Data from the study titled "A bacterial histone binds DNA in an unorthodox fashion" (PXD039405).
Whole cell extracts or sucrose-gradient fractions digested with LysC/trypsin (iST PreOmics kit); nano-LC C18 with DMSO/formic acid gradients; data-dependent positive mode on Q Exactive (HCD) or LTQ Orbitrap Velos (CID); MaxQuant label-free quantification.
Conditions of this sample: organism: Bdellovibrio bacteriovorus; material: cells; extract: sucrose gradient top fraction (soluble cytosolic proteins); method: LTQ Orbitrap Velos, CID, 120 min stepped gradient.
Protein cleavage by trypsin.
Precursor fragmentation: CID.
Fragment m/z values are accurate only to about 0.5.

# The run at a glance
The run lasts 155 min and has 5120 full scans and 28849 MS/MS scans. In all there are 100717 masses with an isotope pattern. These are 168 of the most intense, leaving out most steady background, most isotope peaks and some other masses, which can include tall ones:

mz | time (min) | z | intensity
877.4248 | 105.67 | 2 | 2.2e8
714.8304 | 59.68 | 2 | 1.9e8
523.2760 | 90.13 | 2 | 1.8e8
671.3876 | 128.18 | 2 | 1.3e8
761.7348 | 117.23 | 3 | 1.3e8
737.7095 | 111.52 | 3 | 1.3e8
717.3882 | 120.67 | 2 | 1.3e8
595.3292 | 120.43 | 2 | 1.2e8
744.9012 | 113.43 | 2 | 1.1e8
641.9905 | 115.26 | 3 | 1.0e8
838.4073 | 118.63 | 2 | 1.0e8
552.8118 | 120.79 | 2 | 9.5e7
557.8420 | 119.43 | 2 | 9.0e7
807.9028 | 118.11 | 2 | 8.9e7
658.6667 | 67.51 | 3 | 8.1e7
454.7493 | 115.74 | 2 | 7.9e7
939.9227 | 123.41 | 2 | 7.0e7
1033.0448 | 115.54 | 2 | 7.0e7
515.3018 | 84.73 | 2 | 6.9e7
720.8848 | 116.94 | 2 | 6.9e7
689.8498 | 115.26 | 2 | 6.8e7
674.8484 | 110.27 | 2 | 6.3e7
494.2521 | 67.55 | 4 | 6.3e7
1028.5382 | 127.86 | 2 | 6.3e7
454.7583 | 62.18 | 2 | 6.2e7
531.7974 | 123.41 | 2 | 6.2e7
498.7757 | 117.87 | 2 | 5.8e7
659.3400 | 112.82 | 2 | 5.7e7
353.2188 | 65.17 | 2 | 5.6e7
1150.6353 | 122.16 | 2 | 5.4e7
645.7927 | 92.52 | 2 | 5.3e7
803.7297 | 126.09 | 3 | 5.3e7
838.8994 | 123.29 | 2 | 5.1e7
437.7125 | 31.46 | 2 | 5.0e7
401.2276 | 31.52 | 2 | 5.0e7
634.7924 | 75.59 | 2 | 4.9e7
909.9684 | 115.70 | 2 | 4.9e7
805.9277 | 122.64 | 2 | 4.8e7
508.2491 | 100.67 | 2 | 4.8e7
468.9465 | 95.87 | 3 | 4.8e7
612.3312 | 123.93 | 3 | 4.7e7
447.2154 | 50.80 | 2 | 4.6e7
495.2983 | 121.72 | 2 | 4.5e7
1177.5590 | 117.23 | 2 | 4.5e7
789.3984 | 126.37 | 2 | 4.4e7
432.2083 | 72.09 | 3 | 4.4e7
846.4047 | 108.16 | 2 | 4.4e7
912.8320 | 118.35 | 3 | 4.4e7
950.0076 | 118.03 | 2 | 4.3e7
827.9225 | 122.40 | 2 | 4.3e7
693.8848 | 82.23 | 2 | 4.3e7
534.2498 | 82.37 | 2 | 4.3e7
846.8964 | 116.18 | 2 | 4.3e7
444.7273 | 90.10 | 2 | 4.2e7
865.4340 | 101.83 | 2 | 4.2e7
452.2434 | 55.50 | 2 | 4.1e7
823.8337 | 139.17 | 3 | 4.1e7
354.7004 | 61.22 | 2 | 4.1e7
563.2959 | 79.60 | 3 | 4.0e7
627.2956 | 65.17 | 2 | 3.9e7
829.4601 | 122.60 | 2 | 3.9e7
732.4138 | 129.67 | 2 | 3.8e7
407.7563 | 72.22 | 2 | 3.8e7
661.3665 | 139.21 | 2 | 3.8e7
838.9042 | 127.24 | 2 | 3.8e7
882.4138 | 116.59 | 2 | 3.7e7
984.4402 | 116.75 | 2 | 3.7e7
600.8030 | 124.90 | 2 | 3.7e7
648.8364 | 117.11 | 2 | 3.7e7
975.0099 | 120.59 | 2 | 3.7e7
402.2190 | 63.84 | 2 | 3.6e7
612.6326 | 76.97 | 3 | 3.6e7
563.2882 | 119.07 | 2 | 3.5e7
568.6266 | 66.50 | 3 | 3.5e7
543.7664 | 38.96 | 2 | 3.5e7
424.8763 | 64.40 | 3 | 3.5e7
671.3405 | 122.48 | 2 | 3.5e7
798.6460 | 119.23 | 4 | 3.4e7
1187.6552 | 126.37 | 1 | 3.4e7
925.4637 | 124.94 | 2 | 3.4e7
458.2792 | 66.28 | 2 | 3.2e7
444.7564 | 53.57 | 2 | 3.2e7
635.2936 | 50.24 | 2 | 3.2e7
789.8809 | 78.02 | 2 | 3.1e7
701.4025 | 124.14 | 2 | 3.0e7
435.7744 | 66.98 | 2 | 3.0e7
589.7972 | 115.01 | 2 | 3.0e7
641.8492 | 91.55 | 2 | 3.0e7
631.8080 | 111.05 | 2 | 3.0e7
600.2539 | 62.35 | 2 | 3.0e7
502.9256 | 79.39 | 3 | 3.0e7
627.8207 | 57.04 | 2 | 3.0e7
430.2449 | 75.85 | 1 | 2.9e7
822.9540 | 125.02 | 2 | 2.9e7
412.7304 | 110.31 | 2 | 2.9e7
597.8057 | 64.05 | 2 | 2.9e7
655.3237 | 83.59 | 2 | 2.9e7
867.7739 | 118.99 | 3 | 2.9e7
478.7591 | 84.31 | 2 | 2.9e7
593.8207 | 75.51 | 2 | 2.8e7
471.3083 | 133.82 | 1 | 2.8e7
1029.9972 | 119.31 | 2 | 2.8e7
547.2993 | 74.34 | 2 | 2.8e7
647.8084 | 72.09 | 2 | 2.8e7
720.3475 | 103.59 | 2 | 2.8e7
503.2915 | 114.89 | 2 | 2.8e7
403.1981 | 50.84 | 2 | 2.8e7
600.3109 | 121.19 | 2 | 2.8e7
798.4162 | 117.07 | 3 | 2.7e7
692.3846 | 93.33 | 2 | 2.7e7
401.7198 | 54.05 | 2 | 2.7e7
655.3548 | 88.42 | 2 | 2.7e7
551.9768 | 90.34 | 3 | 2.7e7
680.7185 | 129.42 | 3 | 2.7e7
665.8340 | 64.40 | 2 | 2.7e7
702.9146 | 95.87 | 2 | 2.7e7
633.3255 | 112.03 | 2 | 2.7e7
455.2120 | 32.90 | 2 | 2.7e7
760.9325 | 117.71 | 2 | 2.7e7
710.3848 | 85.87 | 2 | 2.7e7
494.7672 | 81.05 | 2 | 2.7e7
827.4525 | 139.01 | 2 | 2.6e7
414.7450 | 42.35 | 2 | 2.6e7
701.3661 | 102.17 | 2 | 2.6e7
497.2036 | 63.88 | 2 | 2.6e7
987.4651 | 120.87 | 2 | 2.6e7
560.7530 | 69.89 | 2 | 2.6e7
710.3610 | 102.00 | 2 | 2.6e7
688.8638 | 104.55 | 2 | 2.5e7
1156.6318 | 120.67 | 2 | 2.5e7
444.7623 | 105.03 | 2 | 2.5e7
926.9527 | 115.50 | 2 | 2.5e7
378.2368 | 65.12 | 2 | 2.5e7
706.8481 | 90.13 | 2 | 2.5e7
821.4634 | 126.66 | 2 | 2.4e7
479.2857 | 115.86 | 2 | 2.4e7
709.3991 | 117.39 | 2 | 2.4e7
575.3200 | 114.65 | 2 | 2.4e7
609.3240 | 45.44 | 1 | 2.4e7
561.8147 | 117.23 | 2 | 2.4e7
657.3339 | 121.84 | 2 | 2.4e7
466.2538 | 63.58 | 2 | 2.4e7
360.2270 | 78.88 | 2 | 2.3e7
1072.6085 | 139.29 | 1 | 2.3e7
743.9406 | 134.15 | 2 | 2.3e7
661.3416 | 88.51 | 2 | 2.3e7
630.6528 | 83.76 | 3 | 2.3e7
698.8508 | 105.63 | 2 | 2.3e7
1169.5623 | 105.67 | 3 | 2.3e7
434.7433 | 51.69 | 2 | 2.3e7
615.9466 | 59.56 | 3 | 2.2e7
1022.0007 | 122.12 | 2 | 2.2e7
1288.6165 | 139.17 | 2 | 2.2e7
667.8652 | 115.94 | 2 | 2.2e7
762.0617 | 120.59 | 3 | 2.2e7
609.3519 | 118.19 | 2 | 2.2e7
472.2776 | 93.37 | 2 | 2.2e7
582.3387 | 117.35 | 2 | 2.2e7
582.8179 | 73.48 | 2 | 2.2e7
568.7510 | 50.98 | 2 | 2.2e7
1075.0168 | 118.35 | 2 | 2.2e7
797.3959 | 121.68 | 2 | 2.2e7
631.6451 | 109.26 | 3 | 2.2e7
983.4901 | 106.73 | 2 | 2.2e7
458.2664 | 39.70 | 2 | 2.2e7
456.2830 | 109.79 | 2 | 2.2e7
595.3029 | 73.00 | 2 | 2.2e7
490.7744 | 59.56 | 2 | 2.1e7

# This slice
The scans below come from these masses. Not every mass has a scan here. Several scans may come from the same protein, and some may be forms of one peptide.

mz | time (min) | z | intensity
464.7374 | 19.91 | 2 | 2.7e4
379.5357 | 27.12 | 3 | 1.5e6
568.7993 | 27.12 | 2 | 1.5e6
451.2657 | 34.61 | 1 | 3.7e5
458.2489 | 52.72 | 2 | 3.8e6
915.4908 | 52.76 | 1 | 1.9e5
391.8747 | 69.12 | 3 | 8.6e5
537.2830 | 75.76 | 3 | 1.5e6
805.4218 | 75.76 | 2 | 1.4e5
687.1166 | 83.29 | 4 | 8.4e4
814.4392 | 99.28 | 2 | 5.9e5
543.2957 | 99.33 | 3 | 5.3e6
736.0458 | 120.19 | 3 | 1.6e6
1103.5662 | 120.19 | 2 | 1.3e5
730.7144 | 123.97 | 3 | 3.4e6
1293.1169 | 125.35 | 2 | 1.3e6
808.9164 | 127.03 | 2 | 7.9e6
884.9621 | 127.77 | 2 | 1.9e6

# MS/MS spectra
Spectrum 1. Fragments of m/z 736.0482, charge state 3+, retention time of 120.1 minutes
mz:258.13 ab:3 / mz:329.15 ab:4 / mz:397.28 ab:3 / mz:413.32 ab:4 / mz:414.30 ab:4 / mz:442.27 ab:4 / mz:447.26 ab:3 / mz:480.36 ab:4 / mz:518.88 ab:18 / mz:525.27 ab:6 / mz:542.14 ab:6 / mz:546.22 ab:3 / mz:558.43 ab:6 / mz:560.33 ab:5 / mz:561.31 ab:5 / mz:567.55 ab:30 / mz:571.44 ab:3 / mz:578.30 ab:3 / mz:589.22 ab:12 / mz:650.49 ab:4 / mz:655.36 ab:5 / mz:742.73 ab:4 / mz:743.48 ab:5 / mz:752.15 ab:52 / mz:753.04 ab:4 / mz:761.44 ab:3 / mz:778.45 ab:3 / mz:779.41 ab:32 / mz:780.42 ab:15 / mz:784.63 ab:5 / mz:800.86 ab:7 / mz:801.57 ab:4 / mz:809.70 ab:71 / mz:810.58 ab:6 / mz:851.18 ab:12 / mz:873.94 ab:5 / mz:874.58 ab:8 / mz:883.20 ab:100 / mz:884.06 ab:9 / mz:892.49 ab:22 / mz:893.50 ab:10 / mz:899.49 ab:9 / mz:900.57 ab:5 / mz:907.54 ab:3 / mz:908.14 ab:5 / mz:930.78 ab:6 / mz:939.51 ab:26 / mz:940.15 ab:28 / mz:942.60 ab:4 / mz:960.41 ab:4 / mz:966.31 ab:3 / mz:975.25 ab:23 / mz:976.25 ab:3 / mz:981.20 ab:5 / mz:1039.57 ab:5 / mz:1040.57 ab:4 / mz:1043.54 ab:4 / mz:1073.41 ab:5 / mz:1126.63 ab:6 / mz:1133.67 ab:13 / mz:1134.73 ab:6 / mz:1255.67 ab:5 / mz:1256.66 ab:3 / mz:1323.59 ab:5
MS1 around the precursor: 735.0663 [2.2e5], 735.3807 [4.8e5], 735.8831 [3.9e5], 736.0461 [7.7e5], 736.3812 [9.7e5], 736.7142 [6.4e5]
Putative peptide: AGEALM(+15.99)DGPTNPHDILAVLGAK
Assignment confidence: 99%
From: DNA-directed RNA polymerase subunit beta' (rpoC, Q6MJ10)
Annotated peaks: b4 = 329.15; b5 = 442.27; y10(2+) = 518.88; y11(2+) = 567.55; b6 = 589.22; y15(2+) = 752.15; b8 = 761.44; y8 = 784.63; y16(2+) = 809.70; y17(2+) = 883.20; y9 = 899.49; y9+i = 900.57; y18(2+) = 939.51; y19(2+) = 975.25; y20(2+) = 1039.57; b11 = 1073.41; y11 = 1133.67; y11+i = 1134.73

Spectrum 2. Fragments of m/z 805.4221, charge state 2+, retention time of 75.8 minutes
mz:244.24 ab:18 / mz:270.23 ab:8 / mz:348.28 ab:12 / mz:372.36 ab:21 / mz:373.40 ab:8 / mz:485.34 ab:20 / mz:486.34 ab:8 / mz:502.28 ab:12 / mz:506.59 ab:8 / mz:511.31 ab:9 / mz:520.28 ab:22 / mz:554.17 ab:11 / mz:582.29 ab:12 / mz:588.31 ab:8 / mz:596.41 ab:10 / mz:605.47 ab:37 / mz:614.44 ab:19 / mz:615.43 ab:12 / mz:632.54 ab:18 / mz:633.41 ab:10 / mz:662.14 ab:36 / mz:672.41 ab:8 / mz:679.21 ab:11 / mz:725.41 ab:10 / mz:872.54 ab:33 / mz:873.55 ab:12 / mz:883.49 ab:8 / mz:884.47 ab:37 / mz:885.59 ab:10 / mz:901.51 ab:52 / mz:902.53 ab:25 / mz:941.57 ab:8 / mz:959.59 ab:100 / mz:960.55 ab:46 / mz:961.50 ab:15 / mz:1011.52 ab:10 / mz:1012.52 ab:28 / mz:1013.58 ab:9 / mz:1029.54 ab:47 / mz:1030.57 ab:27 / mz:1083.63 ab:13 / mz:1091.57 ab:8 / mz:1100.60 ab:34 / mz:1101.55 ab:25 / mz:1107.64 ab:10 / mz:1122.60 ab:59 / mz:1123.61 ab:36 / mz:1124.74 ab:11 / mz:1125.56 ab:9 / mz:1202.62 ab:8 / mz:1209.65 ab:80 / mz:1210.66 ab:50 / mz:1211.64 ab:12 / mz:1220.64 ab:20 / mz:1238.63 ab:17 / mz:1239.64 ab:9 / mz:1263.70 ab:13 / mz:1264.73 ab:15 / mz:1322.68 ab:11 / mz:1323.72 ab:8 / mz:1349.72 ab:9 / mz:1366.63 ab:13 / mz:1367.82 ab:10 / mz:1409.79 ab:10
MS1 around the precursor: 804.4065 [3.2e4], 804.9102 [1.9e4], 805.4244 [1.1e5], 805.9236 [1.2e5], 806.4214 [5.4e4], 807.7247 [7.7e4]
Putative peptide: LSSLSYSEEELKPK
Assignment confidence: 99%
From: Swiss Army Knife 2H phosphoesterase domain-containing protein (Bd2054, Q6MLF7)
Annotated peaks: y2 = 244.24; b3-H2O = 270.23; y3 = 372.36; y4 = 485.34; y4+i = 486.34; y5-H2O or y10-H2O(2+) = 596.41; y10(2+) = 605.47; y5 = 614.44; y11(2+) = 662.14; y6-H2O = 725.41; y7 = 872.54; y7+i = 873.55; y8-H2O = 941.57; y8 = 959.59; y8+i = 960.55; y9 = 1122.60; y9+i = 1123.61; y10 = 1209.65; y10+i = 1210.66; b11-H2O = 1220.64; b11 = 1238.63; b11+i = 1239.64; y11 = 1322.68; y11+i = 1323.72; b12-NH3 = 1349.72; b12 = 1366.63; b12+i = 1367.82; y12 = 1409.79

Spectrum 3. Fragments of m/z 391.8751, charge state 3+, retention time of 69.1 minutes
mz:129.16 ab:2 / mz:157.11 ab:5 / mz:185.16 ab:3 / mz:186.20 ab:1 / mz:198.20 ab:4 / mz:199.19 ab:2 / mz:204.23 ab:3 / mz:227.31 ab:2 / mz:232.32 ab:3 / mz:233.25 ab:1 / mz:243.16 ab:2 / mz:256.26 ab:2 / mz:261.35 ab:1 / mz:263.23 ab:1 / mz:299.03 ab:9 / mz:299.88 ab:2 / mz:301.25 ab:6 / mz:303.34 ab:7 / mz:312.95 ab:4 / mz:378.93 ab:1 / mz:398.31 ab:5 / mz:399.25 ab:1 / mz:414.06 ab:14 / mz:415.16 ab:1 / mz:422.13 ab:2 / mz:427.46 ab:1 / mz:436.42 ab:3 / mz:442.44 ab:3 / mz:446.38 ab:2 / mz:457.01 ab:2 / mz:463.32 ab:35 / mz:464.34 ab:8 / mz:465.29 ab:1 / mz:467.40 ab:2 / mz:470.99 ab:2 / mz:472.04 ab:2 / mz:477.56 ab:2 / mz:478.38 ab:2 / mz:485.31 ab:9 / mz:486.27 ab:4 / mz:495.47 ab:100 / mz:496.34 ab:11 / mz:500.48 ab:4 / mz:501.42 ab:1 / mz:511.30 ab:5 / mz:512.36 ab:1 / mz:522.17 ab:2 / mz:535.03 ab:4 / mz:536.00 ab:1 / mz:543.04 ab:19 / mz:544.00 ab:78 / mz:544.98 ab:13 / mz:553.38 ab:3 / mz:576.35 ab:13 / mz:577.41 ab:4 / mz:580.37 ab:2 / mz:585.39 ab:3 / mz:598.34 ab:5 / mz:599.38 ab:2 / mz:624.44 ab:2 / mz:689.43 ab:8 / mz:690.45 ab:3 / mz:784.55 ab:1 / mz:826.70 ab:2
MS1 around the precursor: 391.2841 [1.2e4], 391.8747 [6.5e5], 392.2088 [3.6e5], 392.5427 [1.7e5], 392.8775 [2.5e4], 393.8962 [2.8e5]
Putative peptide: SPYHLLC(+57.02)VGK
Assignment confidence: 99%
From: Swiss Army Knife 2H phosphoesterase domain-containing protein (Bd2054, Q6MLF7)
Annotated peaks: y1-H2O = 129.16; a2 = 157.11; b2 = 185.16; y2 = 204.23; y4(2+) = 232.32; b4(2+) = 243.16; y3 = 303.34; y7(2+) = 414.06; b7(2+) = 436.42; y4 = 463.32; y4+i = 464.34; b4 = 485.31; b4+i = 486.27; y8(2+) = 495.47; y9(2+) = 544.00; y5 = 576.35; y5+i = 577.41; b5-H2O = 580.37; b5 = 598.34; b5+i = 599.38; y6 = 689.43; y6+i = 690.45

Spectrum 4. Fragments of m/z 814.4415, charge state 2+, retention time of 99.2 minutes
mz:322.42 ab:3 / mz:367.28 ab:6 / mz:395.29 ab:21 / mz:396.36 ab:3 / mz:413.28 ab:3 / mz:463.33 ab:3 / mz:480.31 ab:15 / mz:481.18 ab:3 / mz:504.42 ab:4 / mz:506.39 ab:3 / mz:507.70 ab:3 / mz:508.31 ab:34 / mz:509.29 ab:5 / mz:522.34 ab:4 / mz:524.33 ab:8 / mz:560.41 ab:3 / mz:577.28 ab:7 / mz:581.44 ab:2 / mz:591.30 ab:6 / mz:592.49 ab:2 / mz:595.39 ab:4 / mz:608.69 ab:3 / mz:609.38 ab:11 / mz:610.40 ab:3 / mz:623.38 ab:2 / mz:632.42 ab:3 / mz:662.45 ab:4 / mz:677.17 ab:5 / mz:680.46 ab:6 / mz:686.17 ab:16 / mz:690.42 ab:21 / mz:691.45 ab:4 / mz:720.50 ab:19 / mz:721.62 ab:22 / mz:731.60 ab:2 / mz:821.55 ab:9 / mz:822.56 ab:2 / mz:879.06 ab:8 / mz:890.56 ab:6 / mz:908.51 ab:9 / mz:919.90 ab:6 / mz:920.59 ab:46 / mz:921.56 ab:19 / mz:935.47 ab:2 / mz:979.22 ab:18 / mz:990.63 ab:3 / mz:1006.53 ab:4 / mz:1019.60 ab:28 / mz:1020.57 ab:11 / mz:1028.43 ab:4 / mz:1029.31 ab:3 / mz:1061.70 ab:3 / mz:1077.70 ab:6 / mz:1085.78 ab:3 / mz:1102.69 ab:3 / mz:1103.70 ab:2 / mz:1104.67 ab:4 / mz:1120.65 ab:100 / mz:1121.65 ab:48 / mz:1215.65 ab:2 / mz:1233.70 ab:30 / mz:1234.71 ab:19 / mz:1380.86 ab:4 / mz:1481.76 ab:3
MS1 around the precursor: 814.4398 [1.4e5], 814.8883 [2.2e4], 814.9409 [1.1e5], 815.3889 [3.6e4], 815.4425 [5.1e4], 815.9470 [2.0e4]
Putative peptide: GEAHITVISPVEFTK
Assignment confidence: 99%
From: Swiss Army Knife 2H phosphoesterase domain-containing protein (Bd2054, Q6MLF7)
Annotated peaks: a4 = 367.28; y3 or b4 = 395.29; a5 = 480.31; y4-H2O = 506.39; b5 = 508.31; b5+i = 509.29; y4 = 524.33; a6 = 581.44; b6-H2O = 591.30; b6-H2O+i = 592.49; b6 = 609.38; b6+i = 610.40; y5 = 623.38; a7 = 680.46; y12(2+) = 686.17; b7-H2O = 690.42; b7-H2O+i = 691.45; y6 = 720.50; y13(2+) = 721.62; b8 = 821.55; b8+i = 822.56; b9-H2O = 890.56; b9 = 908.51; y8 = 920.59; y8+i = 921.56; y9 = 1019.60; y9+i = 1020.57; y10-H2O = 1102.69; b11 = 1104.67; y10 = 1120.65; y10+i = 1121.65; b12-H2O = 1215.65; b12 or y11 = 1233.70; b13 = 1380.86; b14 = 1481.76

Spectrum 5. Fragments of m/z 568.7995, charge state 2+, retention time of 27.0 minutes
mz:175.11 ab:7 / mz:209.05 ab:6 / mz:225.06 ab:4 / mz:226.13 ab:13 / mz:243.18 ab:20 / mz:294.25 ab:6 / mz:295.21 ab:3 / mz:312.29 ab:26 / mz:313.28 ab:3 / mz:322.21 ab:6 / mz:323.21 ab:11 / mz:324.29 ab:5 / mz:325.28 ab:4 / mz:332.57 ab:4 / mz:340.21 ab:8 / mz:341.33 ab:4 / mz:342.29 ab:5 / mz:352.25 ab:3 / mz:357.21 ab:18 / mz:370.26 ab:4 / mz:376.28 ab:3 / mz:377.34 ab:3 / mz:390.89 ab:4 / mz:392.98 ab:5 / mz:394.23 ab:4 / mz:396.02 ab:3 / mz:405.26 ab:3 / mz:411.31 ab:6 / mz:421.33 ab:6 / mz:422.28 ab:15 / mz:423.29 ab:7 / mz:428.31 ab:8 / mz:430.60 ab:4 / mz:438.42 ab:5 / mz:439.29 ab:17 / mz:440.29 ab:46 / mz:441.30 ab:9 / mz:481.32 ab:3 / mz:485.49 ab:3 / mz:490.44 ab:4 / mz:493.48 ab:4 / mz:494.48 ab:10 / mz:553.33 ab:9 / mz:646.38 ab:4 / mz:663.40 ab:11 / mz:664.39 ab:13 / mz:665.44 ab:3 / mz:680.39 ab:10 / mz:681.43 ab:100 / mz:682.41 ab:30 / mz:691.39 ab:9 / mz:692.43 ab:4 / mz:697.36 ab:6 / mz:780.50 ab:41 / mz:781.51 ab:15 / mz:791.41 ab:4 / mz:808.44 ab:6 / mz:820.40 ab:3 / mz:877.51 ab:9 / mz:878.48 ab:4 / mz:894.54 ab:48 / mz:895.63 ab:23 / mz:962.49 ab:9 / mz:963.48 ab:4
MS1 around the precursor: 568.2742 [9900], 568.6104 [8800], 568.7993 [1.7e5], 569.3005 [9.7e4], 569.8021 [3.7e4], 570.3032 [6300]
Putative peptide: NQNVQLQHR
Assignment confidence: 99%
From: Swiss Army Knife 2H phosphoesterase domain-containing protein (Bd2054, Q6MLF7)
Annotated peaks: y1 = 175.11; b2-H2O = 225.06; b2-NH3 = 226.13; b2 = 243.18; y2-H2O = 294.25; y2 = 312.29; b3-NH3 = 340.21; b3 = 357.21; y6(2+) = 390.89; y3-H2O = 422.28; a4 = 428.31; y3 = 440.29; y3+i = 441.30; y4 = 553.33; y5-H2O = 663.40; y5-NH3 = 664.39; y5-NH3+i = 665.44; b6-NH3 = 680.39; y5 = 681.43; y5+i = 682.41; b6 = 697.36; y6 = 780.50; y6+i = 781.51; b7-NH3 = 808.44; y7-NH3 = 877.51; y7-NH3+i = 878.48; y7 = 894.54; y7+i = 895.63; b8 = 962.49; b8+i = 963.48

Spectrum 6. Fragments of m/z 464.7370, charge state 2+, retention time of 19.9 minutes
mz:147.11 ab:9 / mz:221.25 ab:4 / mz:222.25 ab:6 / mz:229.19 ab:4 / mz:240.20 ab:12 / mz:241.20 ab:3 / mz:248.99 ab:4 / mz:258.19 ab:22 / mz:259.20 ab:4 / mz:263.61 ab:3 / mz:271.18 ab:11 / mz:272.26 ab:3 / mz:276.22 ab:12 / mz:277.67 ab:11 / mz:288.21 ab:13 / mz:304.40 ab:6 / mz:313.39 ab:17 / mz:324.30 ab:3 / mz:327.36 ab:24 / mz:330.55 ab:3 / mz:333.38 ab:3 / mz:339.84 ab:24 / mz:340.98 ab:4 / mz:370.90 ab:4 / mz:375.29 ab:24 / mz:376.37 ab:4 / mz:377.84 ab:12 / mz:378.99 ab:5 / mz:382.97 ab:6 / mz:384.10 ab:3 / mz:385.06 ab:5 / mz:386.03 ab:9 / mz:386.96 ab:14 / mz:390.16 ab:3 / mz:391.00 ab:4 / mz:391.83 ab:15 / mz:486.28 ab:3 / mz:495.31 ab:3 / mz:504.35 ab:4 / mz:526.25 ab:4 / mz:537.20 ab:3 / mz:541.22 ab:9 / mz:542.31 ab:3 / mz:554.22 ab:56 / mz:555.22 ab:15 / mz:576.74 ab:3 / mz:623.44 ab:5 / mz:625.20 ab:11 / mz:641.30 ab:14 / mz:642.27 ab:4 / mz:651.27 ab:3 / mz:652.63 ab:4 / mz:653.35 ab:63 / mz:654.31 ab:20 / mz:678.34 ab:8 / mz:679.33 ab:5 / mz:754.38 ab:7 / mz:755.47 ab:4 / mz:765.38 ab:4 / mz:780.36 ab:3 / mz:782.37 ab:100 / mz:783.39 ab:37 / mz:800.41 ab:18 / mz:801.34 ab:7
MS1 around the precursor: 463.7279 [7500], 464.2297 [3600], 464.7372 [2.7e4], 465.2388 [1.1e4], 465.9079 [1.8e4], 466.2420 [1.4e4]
Putative peptide: MRHEVEK
Assignment confidence: 99%
From: Swiss Army Knife 2H phosphoesterase domain-containing protein (Bd2054, Q6MLF7)
Annotated peaks: y1 = 147.11; y2-H2O = 258.19; b2-NH3 = 271.18; y2 = 276.22; b4(2+) = 277.67; b2 = 288.21; b5(2+) = 327.36; y3 = 375.29; y3+i = 376.37; b6(2+) = 391.83; y4-H2O = 486.28; y4 = 504.35; a4 = 526.25; b4-NH3 = 537.20; b4 = 554.22; b4+i = 555.22; y5 = 641.30; y5+i = 642.27; b5 = 653.35; b5+i = 654.31; a6 = 754.38; b6-NH3 = 765.38; b6 = 782.37; b6+i = 783.39

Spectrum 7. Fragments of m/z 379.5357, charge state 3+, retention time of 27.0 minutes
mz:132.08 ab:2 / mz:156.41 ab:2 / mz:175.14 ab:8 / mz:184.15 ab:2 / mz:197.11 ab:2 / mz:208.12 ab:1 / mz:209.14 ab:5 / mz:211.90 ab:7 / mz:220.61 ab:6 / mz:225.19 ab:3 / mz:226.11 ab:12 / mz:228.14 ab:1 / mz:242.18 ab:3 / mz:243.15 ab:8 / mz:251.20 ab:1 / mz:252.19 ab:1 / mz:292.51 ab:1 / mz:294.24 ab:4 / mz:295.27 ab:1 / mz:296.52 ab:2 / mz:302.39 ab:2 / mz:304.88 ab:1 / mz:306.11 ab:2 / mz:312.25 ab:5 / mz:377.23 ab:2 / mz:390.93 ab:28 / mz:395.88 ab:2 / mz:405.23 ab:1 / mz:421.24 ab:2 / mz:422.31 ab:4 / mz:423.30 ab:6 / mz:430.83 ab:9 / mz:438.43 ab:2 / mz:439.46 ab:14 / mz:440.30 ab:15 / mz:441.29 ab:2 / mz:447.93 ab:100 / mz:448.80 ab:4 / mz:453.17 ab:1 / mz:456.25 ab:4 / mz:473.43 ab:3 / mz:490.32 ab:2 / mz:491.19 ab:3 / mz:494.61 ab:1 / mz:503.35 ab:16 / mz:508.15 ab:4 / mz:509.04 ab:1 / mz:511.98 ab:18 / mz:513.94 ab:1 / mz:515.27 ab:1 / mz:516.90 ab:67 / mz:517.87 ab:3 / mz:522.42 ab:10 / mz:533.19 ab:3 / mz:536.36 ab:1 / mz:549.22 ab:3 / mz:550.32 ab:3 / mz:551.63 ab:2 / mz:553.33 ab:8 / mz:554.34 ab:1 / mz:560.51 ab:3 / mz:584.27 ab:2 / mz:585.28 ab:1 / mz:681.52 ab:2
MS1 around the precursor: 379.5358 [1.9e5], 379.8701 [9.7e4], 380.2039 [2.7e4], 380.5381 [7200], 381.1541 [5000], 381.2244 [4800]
Same neutral mass as scan 5, at another charge and at about the same time. Shared peaks include scan 5's b2, y1, y2, y3, y4, y5 and y6(2+).
Putative peptide: NQNVQLQHR
Assignment confidence: 99%
From: Swiss Army Knife 2H phosphoesterase domain-containing protein (Bd2054, Q6MLF7)
Annotated peaks: y1 = 175.14; b2-H2O = 225.19; b2-NH3 = 226.11; b2 = 243.15; y2-H2O = 294.24; y2 = 312.25; y6(2+) = 390.93; y7-NH3(2+) = 439.46; y3 = 440.30; y3+i = 441.29; y7(2+) = 447.93; b4 = 456.25; y8(2+) = 511.98; y4 = 553.33; y4+i = 554.34; b5 = 584.27; b5+i = 585.28; y5 = 681.52

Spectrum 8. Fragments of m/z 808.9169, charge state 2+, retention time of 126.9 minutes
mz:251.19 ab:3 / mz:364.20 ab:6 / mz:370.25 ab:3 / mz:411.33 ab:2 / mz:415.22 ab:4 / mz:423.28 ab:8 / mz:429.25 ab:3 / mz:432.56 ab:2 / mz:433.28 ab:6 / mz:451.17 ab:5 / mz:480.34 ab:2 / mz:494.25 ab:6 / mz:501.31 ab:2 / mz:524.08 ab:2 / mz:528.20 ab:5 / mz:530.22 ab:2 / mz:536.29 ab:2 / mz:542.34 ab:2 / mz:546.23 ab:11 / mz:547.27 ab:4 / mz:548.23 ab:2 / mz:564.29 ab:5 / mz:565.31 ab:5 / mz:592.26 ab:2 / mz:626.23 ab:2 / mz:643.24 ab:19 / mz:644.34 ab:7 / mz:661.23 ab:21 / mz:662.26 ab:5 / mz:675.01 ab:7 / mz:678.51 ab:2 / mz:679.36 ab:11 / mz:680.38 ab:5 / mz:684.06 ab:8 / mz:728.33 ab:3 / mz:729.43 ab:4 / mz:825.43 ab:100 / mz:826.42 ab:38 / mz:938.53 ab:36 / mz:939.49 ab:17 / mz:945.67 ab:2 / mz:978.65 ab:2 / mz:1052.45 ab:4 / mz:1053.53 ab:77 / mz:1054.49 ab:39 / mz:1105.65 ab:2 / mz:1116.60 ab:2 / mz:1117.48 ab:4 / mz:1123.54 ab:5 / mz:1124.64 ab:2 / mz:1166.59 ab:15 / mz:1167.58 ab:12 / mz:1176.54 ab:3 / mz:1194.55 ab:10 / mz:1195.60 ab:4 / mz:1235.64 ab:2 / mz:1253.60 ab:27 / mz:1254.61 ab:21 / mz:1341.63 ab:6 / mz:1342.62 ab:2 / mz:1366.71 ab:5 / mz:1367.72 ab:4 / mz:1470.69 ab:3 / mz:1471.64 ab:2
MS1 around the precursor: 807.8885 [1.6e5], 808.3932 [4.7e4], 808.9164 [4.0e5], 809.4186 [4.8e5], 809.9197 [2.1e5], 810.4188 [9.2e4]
Putative peptide: SYLSLDLPYAAFEK
Assignment confidence: 99%
From: Swiss Army Knife 2H phosphoesterase domain-containing protein (Bd2054, Q6MLF7)
Annotated peaks: b2 = 251.19; b3 = 364.20; b4-H2O = 433.28; b4 = 451.17; y4 = 494.25; a5 = 536.29; b5-H2O = 546.23; b5 = 564.29; y5 = 565.31; b6-H2O = 661.23; b6 = 679.36; b6+i = 680.38; y12(2+) = 684.06; y6 = 728.33; y7 = 825.43; y7+i = 826.42; y8 = 938.53; y8+i = 939.49; b9 = 1052.45; y9 = 1053.53; y9+i = 1054.49; b10-H2O = 1105.65; b10 = 1123.54; b10+i = 1124.64; y10 = 1166.59; y10+i = 1167.58; b11-H2O = 1176.54; b11 = 1194.55; b11+i = 1195.60; y11-H2O = 1235.64; y11 = 1253.60; y11+i = 1254.61; b12 = 1341.63; b12+i = 1342.62; y12 = 1366.71; y12+i = 1367.72; b13 = 1470.69; b13+i = 1471.64

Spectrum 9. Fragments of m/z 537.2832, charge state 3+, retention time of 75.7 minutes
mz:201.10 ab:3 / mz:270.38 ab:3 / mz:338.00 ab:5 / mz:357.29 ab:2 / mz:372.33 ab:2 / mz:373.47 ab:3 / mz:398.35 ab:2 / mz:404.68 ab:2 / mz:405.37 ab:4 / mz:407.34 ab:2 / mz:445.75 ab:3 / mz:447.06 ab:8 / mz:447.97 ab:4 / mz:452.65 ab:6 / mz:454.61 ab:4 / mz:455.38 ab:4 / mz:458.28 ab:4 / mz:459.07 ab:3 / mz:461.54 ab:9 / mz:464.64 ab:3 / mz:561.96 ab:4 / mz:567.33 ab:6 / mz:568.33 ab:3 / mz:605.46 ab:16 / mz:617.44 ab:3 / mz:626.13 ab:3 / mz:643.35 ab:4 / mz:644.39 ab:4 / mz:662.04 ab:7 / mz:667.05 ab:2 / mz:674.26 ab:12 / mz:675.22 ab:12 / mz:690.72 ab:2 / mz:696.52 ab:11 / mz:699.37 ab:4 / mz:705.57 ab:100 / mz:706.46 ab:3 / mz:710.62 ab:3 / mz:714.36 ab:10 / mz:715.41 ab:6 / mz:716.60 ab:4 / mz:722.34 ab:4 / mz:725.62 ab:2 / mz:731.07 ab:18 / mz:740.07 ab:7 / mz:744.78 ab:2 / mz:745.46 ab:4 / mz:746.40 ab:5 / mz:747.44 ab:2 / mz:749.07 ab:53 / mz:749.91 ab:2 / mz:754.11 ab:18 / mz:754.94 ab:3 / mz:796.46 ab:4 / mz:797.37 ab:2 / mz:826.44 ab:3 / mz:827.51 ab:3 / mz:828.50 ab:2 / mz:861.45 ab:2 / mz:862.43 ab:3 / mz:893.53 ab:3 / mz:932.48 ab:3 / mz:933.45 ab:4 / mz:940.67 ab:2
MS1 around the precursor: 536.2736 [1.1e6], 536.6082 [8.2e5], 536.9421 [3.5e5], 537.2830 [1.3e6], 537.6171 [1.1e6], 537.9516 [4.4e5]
Putative peptide: LSSLSYSEEELKPK
Assignment confidence: 90%
From: Swiss Army Knife 2H phosphoesterase domain-containing protein (Bd2054, Q6MLF7)
Annotated peaks: b2 = 201.10; y10(2+) = 605.46; y12-H2O(2+) = 696.52; y12(2+) = 705.57; y13(2+) = 749.07

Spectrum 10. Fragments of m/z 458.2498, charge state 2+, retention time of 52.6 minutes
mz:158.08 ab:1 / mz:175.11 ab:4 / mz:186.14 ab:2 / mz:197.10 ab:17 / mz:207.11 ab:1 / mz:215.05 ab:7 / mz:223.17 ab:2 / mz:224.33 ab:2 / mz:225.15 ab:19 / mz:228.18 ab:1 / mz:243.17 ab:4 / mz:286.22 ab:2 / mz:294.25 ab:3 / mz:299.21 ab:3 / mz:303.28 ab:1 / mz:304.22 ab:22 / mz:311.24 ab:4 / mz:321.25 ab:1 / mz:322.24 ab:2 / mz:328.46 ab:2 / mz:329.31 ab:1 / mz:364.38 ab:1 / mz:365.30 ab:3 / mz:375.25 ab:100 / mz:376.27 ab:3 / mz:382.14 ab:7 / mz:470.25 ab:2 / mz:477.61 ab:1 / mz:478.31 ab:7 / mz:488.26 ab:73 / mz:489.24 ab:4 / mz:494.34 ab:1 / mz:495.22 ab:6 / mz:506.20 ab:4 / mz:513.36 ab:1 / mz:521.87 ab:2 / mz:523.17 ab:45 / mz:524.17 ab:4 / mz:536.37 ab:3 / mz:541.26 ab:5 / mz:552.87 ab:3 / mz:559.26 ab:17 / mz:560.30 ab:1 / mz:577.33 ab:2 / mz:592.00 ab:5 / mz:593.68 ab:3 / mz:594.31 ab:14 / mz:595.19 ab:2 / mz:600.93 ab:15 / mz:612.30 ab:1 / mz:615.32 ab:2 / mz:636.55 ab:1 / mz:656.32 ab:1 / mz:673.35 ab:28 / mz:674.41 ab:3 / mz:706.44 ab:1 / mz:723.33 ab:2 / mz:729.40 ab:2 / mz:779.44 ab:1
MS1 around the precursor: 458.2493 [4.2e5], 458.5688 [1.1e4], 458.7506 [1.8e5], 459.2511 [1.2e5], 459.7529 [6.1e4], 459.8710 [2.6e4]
Putative peptide: EINALAER
Assignment confidence: 99%
From: Swiss Army Knife 2H phosphoesterase domain-containing protein (Bd2054, Q6MLF7)
Annotated peaks: y1 = 175.11; a2 = 215.05; b2-H2O = 225.15; b2 = 243.17; y2 = 304.22; y3 = 375.25; y3+i = 376.27; y4-H2O = 470.25; y4 = 488.26; y4+i = 489.24; y5 = 559.26; y5+i = 560.30; b6-H2O = 594.31; b6-H2O+i = 595.19; y6 = 673.35; y6+i = 674.41

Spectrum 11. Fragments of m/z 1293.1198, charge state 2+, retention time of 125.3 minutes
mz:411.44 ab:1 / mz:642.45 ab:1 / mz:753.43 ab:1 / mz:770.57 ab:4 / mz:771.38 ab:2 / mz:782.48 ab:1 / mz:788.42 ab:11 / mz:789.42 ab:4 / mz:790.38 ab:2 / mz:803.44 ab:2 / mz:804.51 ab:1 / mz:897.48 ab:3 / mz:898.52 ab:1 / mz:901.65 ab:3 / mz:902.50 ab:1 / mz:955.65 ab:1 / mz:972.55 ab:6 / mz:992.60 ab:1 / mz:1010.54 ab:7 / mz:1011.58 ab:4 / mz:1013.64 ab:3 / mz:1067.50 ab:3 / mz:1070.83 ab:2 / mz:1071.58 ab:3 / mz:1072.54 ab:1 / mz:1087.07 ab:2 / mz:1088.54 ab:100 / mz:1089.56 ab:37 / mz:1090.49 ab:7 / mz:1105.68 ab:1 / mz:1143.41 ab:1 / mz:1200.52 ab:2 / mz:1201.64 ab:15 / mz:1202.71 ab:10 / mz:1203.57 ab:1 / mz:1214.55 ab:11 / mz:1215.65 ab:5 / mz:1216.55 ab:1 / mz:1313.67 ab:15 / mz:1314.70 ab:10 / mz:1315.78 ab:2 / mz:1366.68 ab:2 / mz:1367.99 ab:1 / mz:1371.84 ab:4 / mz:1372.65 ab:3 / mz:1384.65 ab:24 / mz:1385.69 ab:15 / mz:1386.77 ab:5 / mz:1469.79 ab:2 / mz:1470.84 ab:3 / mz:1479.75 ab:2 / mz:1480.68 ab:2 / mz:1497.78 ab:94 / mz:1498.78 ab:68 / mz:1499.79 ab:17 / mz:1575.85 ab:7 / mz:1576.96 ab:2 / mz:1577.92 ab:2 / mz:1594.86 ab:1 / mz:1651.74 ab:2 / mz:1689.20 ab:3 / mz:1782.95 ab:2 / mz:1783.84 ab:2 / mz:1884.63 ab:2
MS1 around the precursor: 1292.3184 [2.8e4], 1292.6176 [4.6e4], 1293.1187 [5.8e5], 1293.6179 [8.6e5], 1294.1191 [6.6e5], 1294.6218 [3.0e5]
Putative peptide: VSVHEDDDIGFVALPGMTSSVQPQG
Assignment confidence: 99%
From: DNA-directed RNA polymerase subunit beta' (rpoC, Q6MJ10)
Annotated peaks: y8 = 803.44; y8+i = 804.51; b8 = 897.48; b8+i = 898.52; b9 = 1010.54; b9+i = 1011.58; b10 = 1067.50; y11-NH3 = 1071.58; y11-NH3+i = 1072.54; y11 = 1088.54; y11+i = 1089.56; y12 = 1201.64; y12+i = 1202.71; b11 = 1214.55; b11+i = 1215.65; b12 = 1313.67; b12+i = 1314.70; b13-H2O = 1366.68; y14 = 1371.84; y14+i = 1372.65; b13 = 1384.65; b13+i = 1385.69; b14-H2O = 1479.75; b14-H2O+i = 1480.68; b14 = 1497.78; b14+i = 1498.78; y16 = 1575.85; b15 = 1594.86; b16 = 1651.74

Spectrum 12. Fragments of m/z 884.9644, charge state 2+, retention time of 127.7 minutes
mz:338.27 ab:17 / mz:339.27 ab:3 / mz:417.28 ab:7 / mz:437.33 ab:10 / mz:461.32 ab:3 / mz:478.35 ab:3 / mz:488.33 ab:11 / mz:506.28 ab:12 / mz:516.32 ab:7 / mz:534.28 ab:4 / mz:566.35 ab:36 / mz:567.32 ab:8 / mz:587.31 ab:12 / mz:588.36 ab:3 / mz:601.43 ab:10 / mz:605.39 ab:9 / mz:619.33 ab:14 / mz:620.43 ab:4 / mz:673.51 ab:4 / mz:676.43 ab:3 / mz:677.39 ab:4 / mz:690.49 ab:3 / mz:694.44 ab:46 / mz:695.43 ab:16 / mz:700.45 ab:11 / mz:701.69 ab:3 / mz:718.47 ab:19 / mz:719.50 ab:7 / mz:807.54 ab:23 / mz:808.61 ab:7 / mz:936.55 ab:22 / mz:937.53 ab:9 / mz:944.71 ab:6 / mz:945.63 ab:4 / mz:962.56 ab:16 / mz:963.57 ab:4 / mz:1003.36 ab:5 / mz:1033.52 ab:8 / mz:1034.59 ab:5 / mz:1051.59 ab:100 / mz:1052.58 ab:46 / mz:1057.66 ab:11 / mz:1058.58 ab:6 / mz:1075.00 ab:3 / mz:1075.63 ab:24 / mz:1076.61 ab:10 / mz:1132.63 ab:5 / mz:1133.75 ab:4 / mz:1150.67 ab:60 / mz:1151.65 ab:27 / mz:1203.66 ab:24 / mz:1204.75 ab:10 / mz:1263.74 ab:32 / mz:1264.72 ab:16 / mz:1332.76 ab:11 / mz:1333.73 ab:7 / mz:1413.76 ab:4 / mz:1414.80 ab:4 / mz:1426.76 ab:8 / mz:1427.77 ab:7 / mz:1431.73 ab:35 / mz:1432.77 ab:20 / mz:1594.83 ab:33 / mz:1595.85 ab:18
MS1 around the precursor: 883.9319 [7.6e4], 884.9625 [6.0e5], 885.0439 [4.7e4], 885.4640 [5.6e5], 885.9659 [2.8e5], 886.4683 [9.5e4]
Putative peptide: ALSAYLVDEIQEVYR
Assignment confidence: 99%
From: DNA-directed RNA polymerase subunit beta' (rpoC, Q6MJ10)
Annotated peaks: y2 = 338.27; y3 = 437.33; a5 = 478.35; b5-H2O = 488.33; b5 = 506.28; y4 = 566.35; y4+i = 567.32; b6-H2O = 601.43; b6 = 619.33; b6+i = 620.43; y5-H2O = 676.43; y5-NH3 = 677.39; a7 = 690.49; y5 = 694.44; y5+i = 695.43; b7-H2O = 700.45; b7 = 718.47; b7+i = 719.50; y6 = 807.54; y6+i = 808.61; y7 = 936.55; y7+i = 937.53; b9 = 962.56; b9+i = 963.57; y8-H2O = 1033.52; y8 = 1051.59; y8+i = 1052.58; b10-H2O = 1057.66; b10-H2O+i = 1058.58; b10 = 1075.63; b10+i = 1076.61; y9-H2O = 1132.63; y9-H2O+i = 1133.75; y9 = 1150.67; y9+i = 1151.65; b11 = 1203.66; b11+i = 1204.75; y10 = 1263.74; y10+i = 1264.72; b12 = 1332.76; b12+i = 1333.73; b13-H2O = 1413.76; y11 = 1426.76; y11+i = 1427.77; b13 = 1431.73; b13+i = 1432.77; b14 = 1594.83; b14+i = 1595.85

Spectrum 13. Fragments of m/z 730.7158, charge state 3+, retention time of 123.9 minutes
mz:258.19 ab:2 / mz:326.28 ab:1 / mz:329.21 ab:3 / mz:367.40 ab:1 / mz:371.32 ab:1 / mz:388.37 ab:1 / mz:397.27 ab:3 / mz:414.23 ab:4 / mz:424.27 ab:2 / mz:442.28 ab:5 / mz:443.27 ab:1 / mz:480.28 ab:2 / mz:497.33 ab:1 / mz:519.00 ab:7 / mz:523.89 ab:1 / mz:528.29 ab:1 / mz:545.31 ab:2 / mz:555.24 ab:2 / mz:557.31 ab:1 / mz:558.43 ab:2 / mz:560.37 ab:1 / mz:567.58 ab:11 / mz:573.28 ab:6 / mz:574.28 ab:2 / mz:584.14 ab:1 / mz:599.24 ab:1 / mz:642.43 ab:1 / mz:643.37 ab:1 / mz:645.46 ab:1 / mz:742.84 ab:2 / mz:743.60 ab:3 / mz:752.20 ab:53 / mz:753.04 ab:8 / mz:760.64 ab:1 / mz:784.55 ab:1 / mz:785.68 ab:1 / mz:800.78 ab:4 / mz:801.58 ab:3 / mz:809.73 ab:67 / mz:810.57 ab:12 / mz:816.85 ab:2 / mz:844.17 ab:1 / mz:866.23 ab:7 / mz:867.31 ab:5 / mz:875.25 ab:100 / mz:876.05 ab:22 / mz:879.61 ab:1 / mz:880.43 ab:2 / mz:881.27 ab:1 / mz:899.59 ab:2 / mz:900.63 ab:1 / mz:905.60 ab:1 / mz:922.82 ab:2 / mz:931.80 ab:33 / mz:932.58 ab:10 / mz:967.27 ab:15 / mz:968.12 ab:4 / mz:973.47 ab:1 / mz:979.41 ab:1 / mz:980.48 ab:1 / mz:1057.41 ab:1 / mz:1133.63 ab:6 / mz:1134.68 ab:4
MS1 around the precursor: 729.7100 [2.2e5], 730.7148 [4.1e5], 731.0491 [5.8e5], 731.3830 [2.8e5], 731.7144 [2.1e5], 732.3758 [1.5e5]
Compared with scan 1, this peptide measures about 16.00 Da lighter. The peaks in common include scan 1's b4, b5, y9, y10(2+), y11, y11(2+), y15(2+) and y16(2+). Shifted by that mass, divided by the ion's charge: scan 1's b6 to 573.28, y17(2+) to 875.25, y18(2+) to 931.80, y19(2+) to 967.27.
Putative peptide: AGEALMDGPTNPHDILAVLGAK
Assignment confidence: 99%
From: DNA-directed RNA polymerase subunit beta' (rpoC, Q6MJ10)
Annotated peaks: b4 = 329.21; a5 = 414.23; b5 = 442.28; b5+i = 443.27; y10(2+) = 519.00; y6 = 558.43; y11(2+) = 567.58; b6 = 573.28; b6+i = 574.28; y15(2+) = 752.20; y16(2+) = 809.73; y17-H2O(2+) = 866.23; y17(2+) = 875.25; y9 = 899.59; y9+i = 900.63; y18(2+) = 931.80; y19(2+) = 967.27; y11 = 1133.63; y11+i = 1134.68

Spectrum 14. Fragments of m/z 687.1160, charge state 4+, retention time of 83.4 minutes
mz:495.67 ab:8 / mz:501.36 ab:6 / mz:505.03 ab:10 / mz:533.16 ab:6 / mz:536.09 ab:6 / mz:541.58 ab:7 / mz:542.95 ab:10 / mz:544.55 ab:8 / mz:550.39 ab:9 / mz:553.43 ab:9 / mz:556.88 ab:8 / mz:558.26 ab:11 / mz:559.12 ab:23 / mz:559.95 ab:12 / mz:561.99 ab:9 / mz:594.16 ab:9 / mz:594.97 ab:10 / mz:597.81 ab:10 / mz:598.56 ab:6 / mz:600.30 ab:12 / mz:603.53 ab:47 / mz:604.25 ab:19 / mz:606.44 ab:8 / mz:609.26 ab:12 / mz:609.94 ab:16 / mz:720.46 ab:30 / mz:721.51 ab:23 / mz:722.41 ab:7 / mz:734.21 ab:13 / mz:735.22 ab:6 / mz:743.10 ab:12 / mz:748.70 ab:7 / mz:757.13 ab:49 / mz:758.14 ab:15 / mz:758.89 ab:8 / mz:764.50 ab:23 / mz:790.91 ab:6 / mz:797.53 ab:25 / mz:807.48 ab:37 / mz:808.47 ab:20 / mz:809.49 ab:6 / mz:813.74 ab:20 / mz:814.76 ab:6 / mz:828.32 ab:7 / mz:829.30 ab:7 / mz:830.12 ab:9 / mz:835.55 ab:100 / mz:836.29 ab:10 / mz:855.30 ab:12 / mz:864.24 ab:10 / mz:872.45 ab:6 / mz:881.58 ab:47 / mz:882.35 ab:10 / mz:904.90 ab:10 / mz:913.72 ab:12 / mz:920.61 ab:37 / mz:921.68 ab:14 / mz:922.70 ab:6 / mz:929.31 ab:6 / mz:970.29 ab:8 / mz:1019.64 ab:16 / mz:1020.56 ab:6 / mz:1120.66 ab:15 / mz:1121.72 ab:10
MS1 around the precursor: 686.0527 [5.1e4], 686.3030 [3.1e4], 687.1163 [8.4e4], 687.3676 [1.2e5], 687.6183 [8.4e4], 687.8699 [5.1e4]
Compared with scan 4, the neutral mass is about 1117.57 Da heavier. Recurring here: that scan's y6, y8, y9 and y10.
Putative peptide: NQNVQLQHRGEAHITVISPVEFTK
Assignment confidence: 99%
From: Swiss Army Knife 2H phosphoesterase domain-containing protein (Bd2054, Q6MLF7)
Annotated peaks: y6 = 720.46; b13(2+) = 757.13; a7 or y21(3+) = 797.53; y7 = 807.48; b14(2+) = 813.74; y22(3+) = 835.55; b15(2+) = 864.24; b16(2+) = 913.72; y8 = 920.61; y8+i = 921.68; b17(2+) = 970.29; y9 = 1019.64; y9+i = 1020.56; y10 = 1120.66; y10+i = 1121.72

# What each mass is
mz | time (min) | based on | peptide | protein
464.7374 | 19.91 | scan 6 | MRHEVEK | Swiss Army Knife 2H phosphoesterase domain-containing protein (Q6MLF7)
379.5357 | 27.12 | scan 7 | NQNVQLQHR | Swiss Army Knife 2H phosphoesterase domain-containing protein (Q6MLF7)
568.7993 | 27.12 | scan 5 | NQNVQLQHR | Swiss Army Knife 2H phosphoesterase domain-containing protein (Q6MLF7)
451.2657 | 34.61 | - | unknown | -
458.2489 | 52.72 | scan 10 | EINALAER | Swiss Army Knife 2H phosphoesterase domain-containing protein (Q6MLF7)
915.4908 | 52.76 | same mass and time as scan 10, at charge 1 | EINALAER | Swiss Army Knife 2H phosphoesterase domain-containing protein (Q6MLF7)
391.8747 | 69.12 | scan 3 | SPYHLLC(+57.02)VGK | Swiss Army Knife 2H phosphoesterase domain-containing protein (Q6MLF7)
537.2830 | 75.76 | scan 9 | LSSLSYSEEELKPK | Swiss Army Knife 2H phosphoesterase domain-containing protein (Q6MLF7)
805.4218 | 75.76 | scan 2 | LSSLSYSEEELKPK | Swiss Army Knife 2H phosphoesterase domain-containing protein (Q6MLF7)
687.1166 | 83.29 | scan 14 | NQNVQLQHRGEAHITVISPVEFTK | Swiss Army Knife 2H phosphoesterase domain-containing protein (Q6MLF7)
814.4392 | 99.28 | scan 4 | GEAHITVISPVEFTK | Swiss Army Knife 2H phosphoesterase domain-containing protein (Q6MLF7)
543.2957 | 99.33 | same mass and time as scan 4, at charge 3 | GEAHITVISPVEFTK | Swiss Army Knife 2H phosphoesterase domain-containing protein (Q6MLF7)
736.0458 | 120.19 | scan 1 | AGEALM(+15.99)DGPTNPHDILAVLGAK | rpoC
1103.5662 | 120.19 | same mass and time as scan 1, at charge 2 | AGEALM(+15.99)DGPTNPHDILAVLGAK | rpoC
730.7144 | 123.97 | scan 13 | AGEALMDGPTNPHDILAVLGAK | rpoC
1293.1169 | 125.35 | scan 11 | VSVHEDDDIGFVALPGMTSSVQPQG | rpoC
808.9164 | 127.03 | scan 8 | SYLSLDLPYAAFEK | Swiss Army Knife 2H phosphoesterase domain-containing protein (Q6MLF7)
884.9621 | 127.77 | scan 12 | ALSAYLVDEIQEVYR | rpoC

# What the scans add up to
- Scans 1, 11, 12 and 13: 3 peptides of DNA-directed RNA polymerase subunit beta' (rpoC, Q6MJ10). These scans cover residues 1186-1222 and 1351-1375 of its 1375 residues.
- Scans 2, 3, 4, 5, 6, 7, 8, 9, 10 and 14: 8 peptides of Swiss Army Knife 2H phosphoesterase domain-containing protein (Bd2054, Q6MLF7). These scans cover residues 25-38, 52-96, 105-112 and 118-127 of its 209 residues.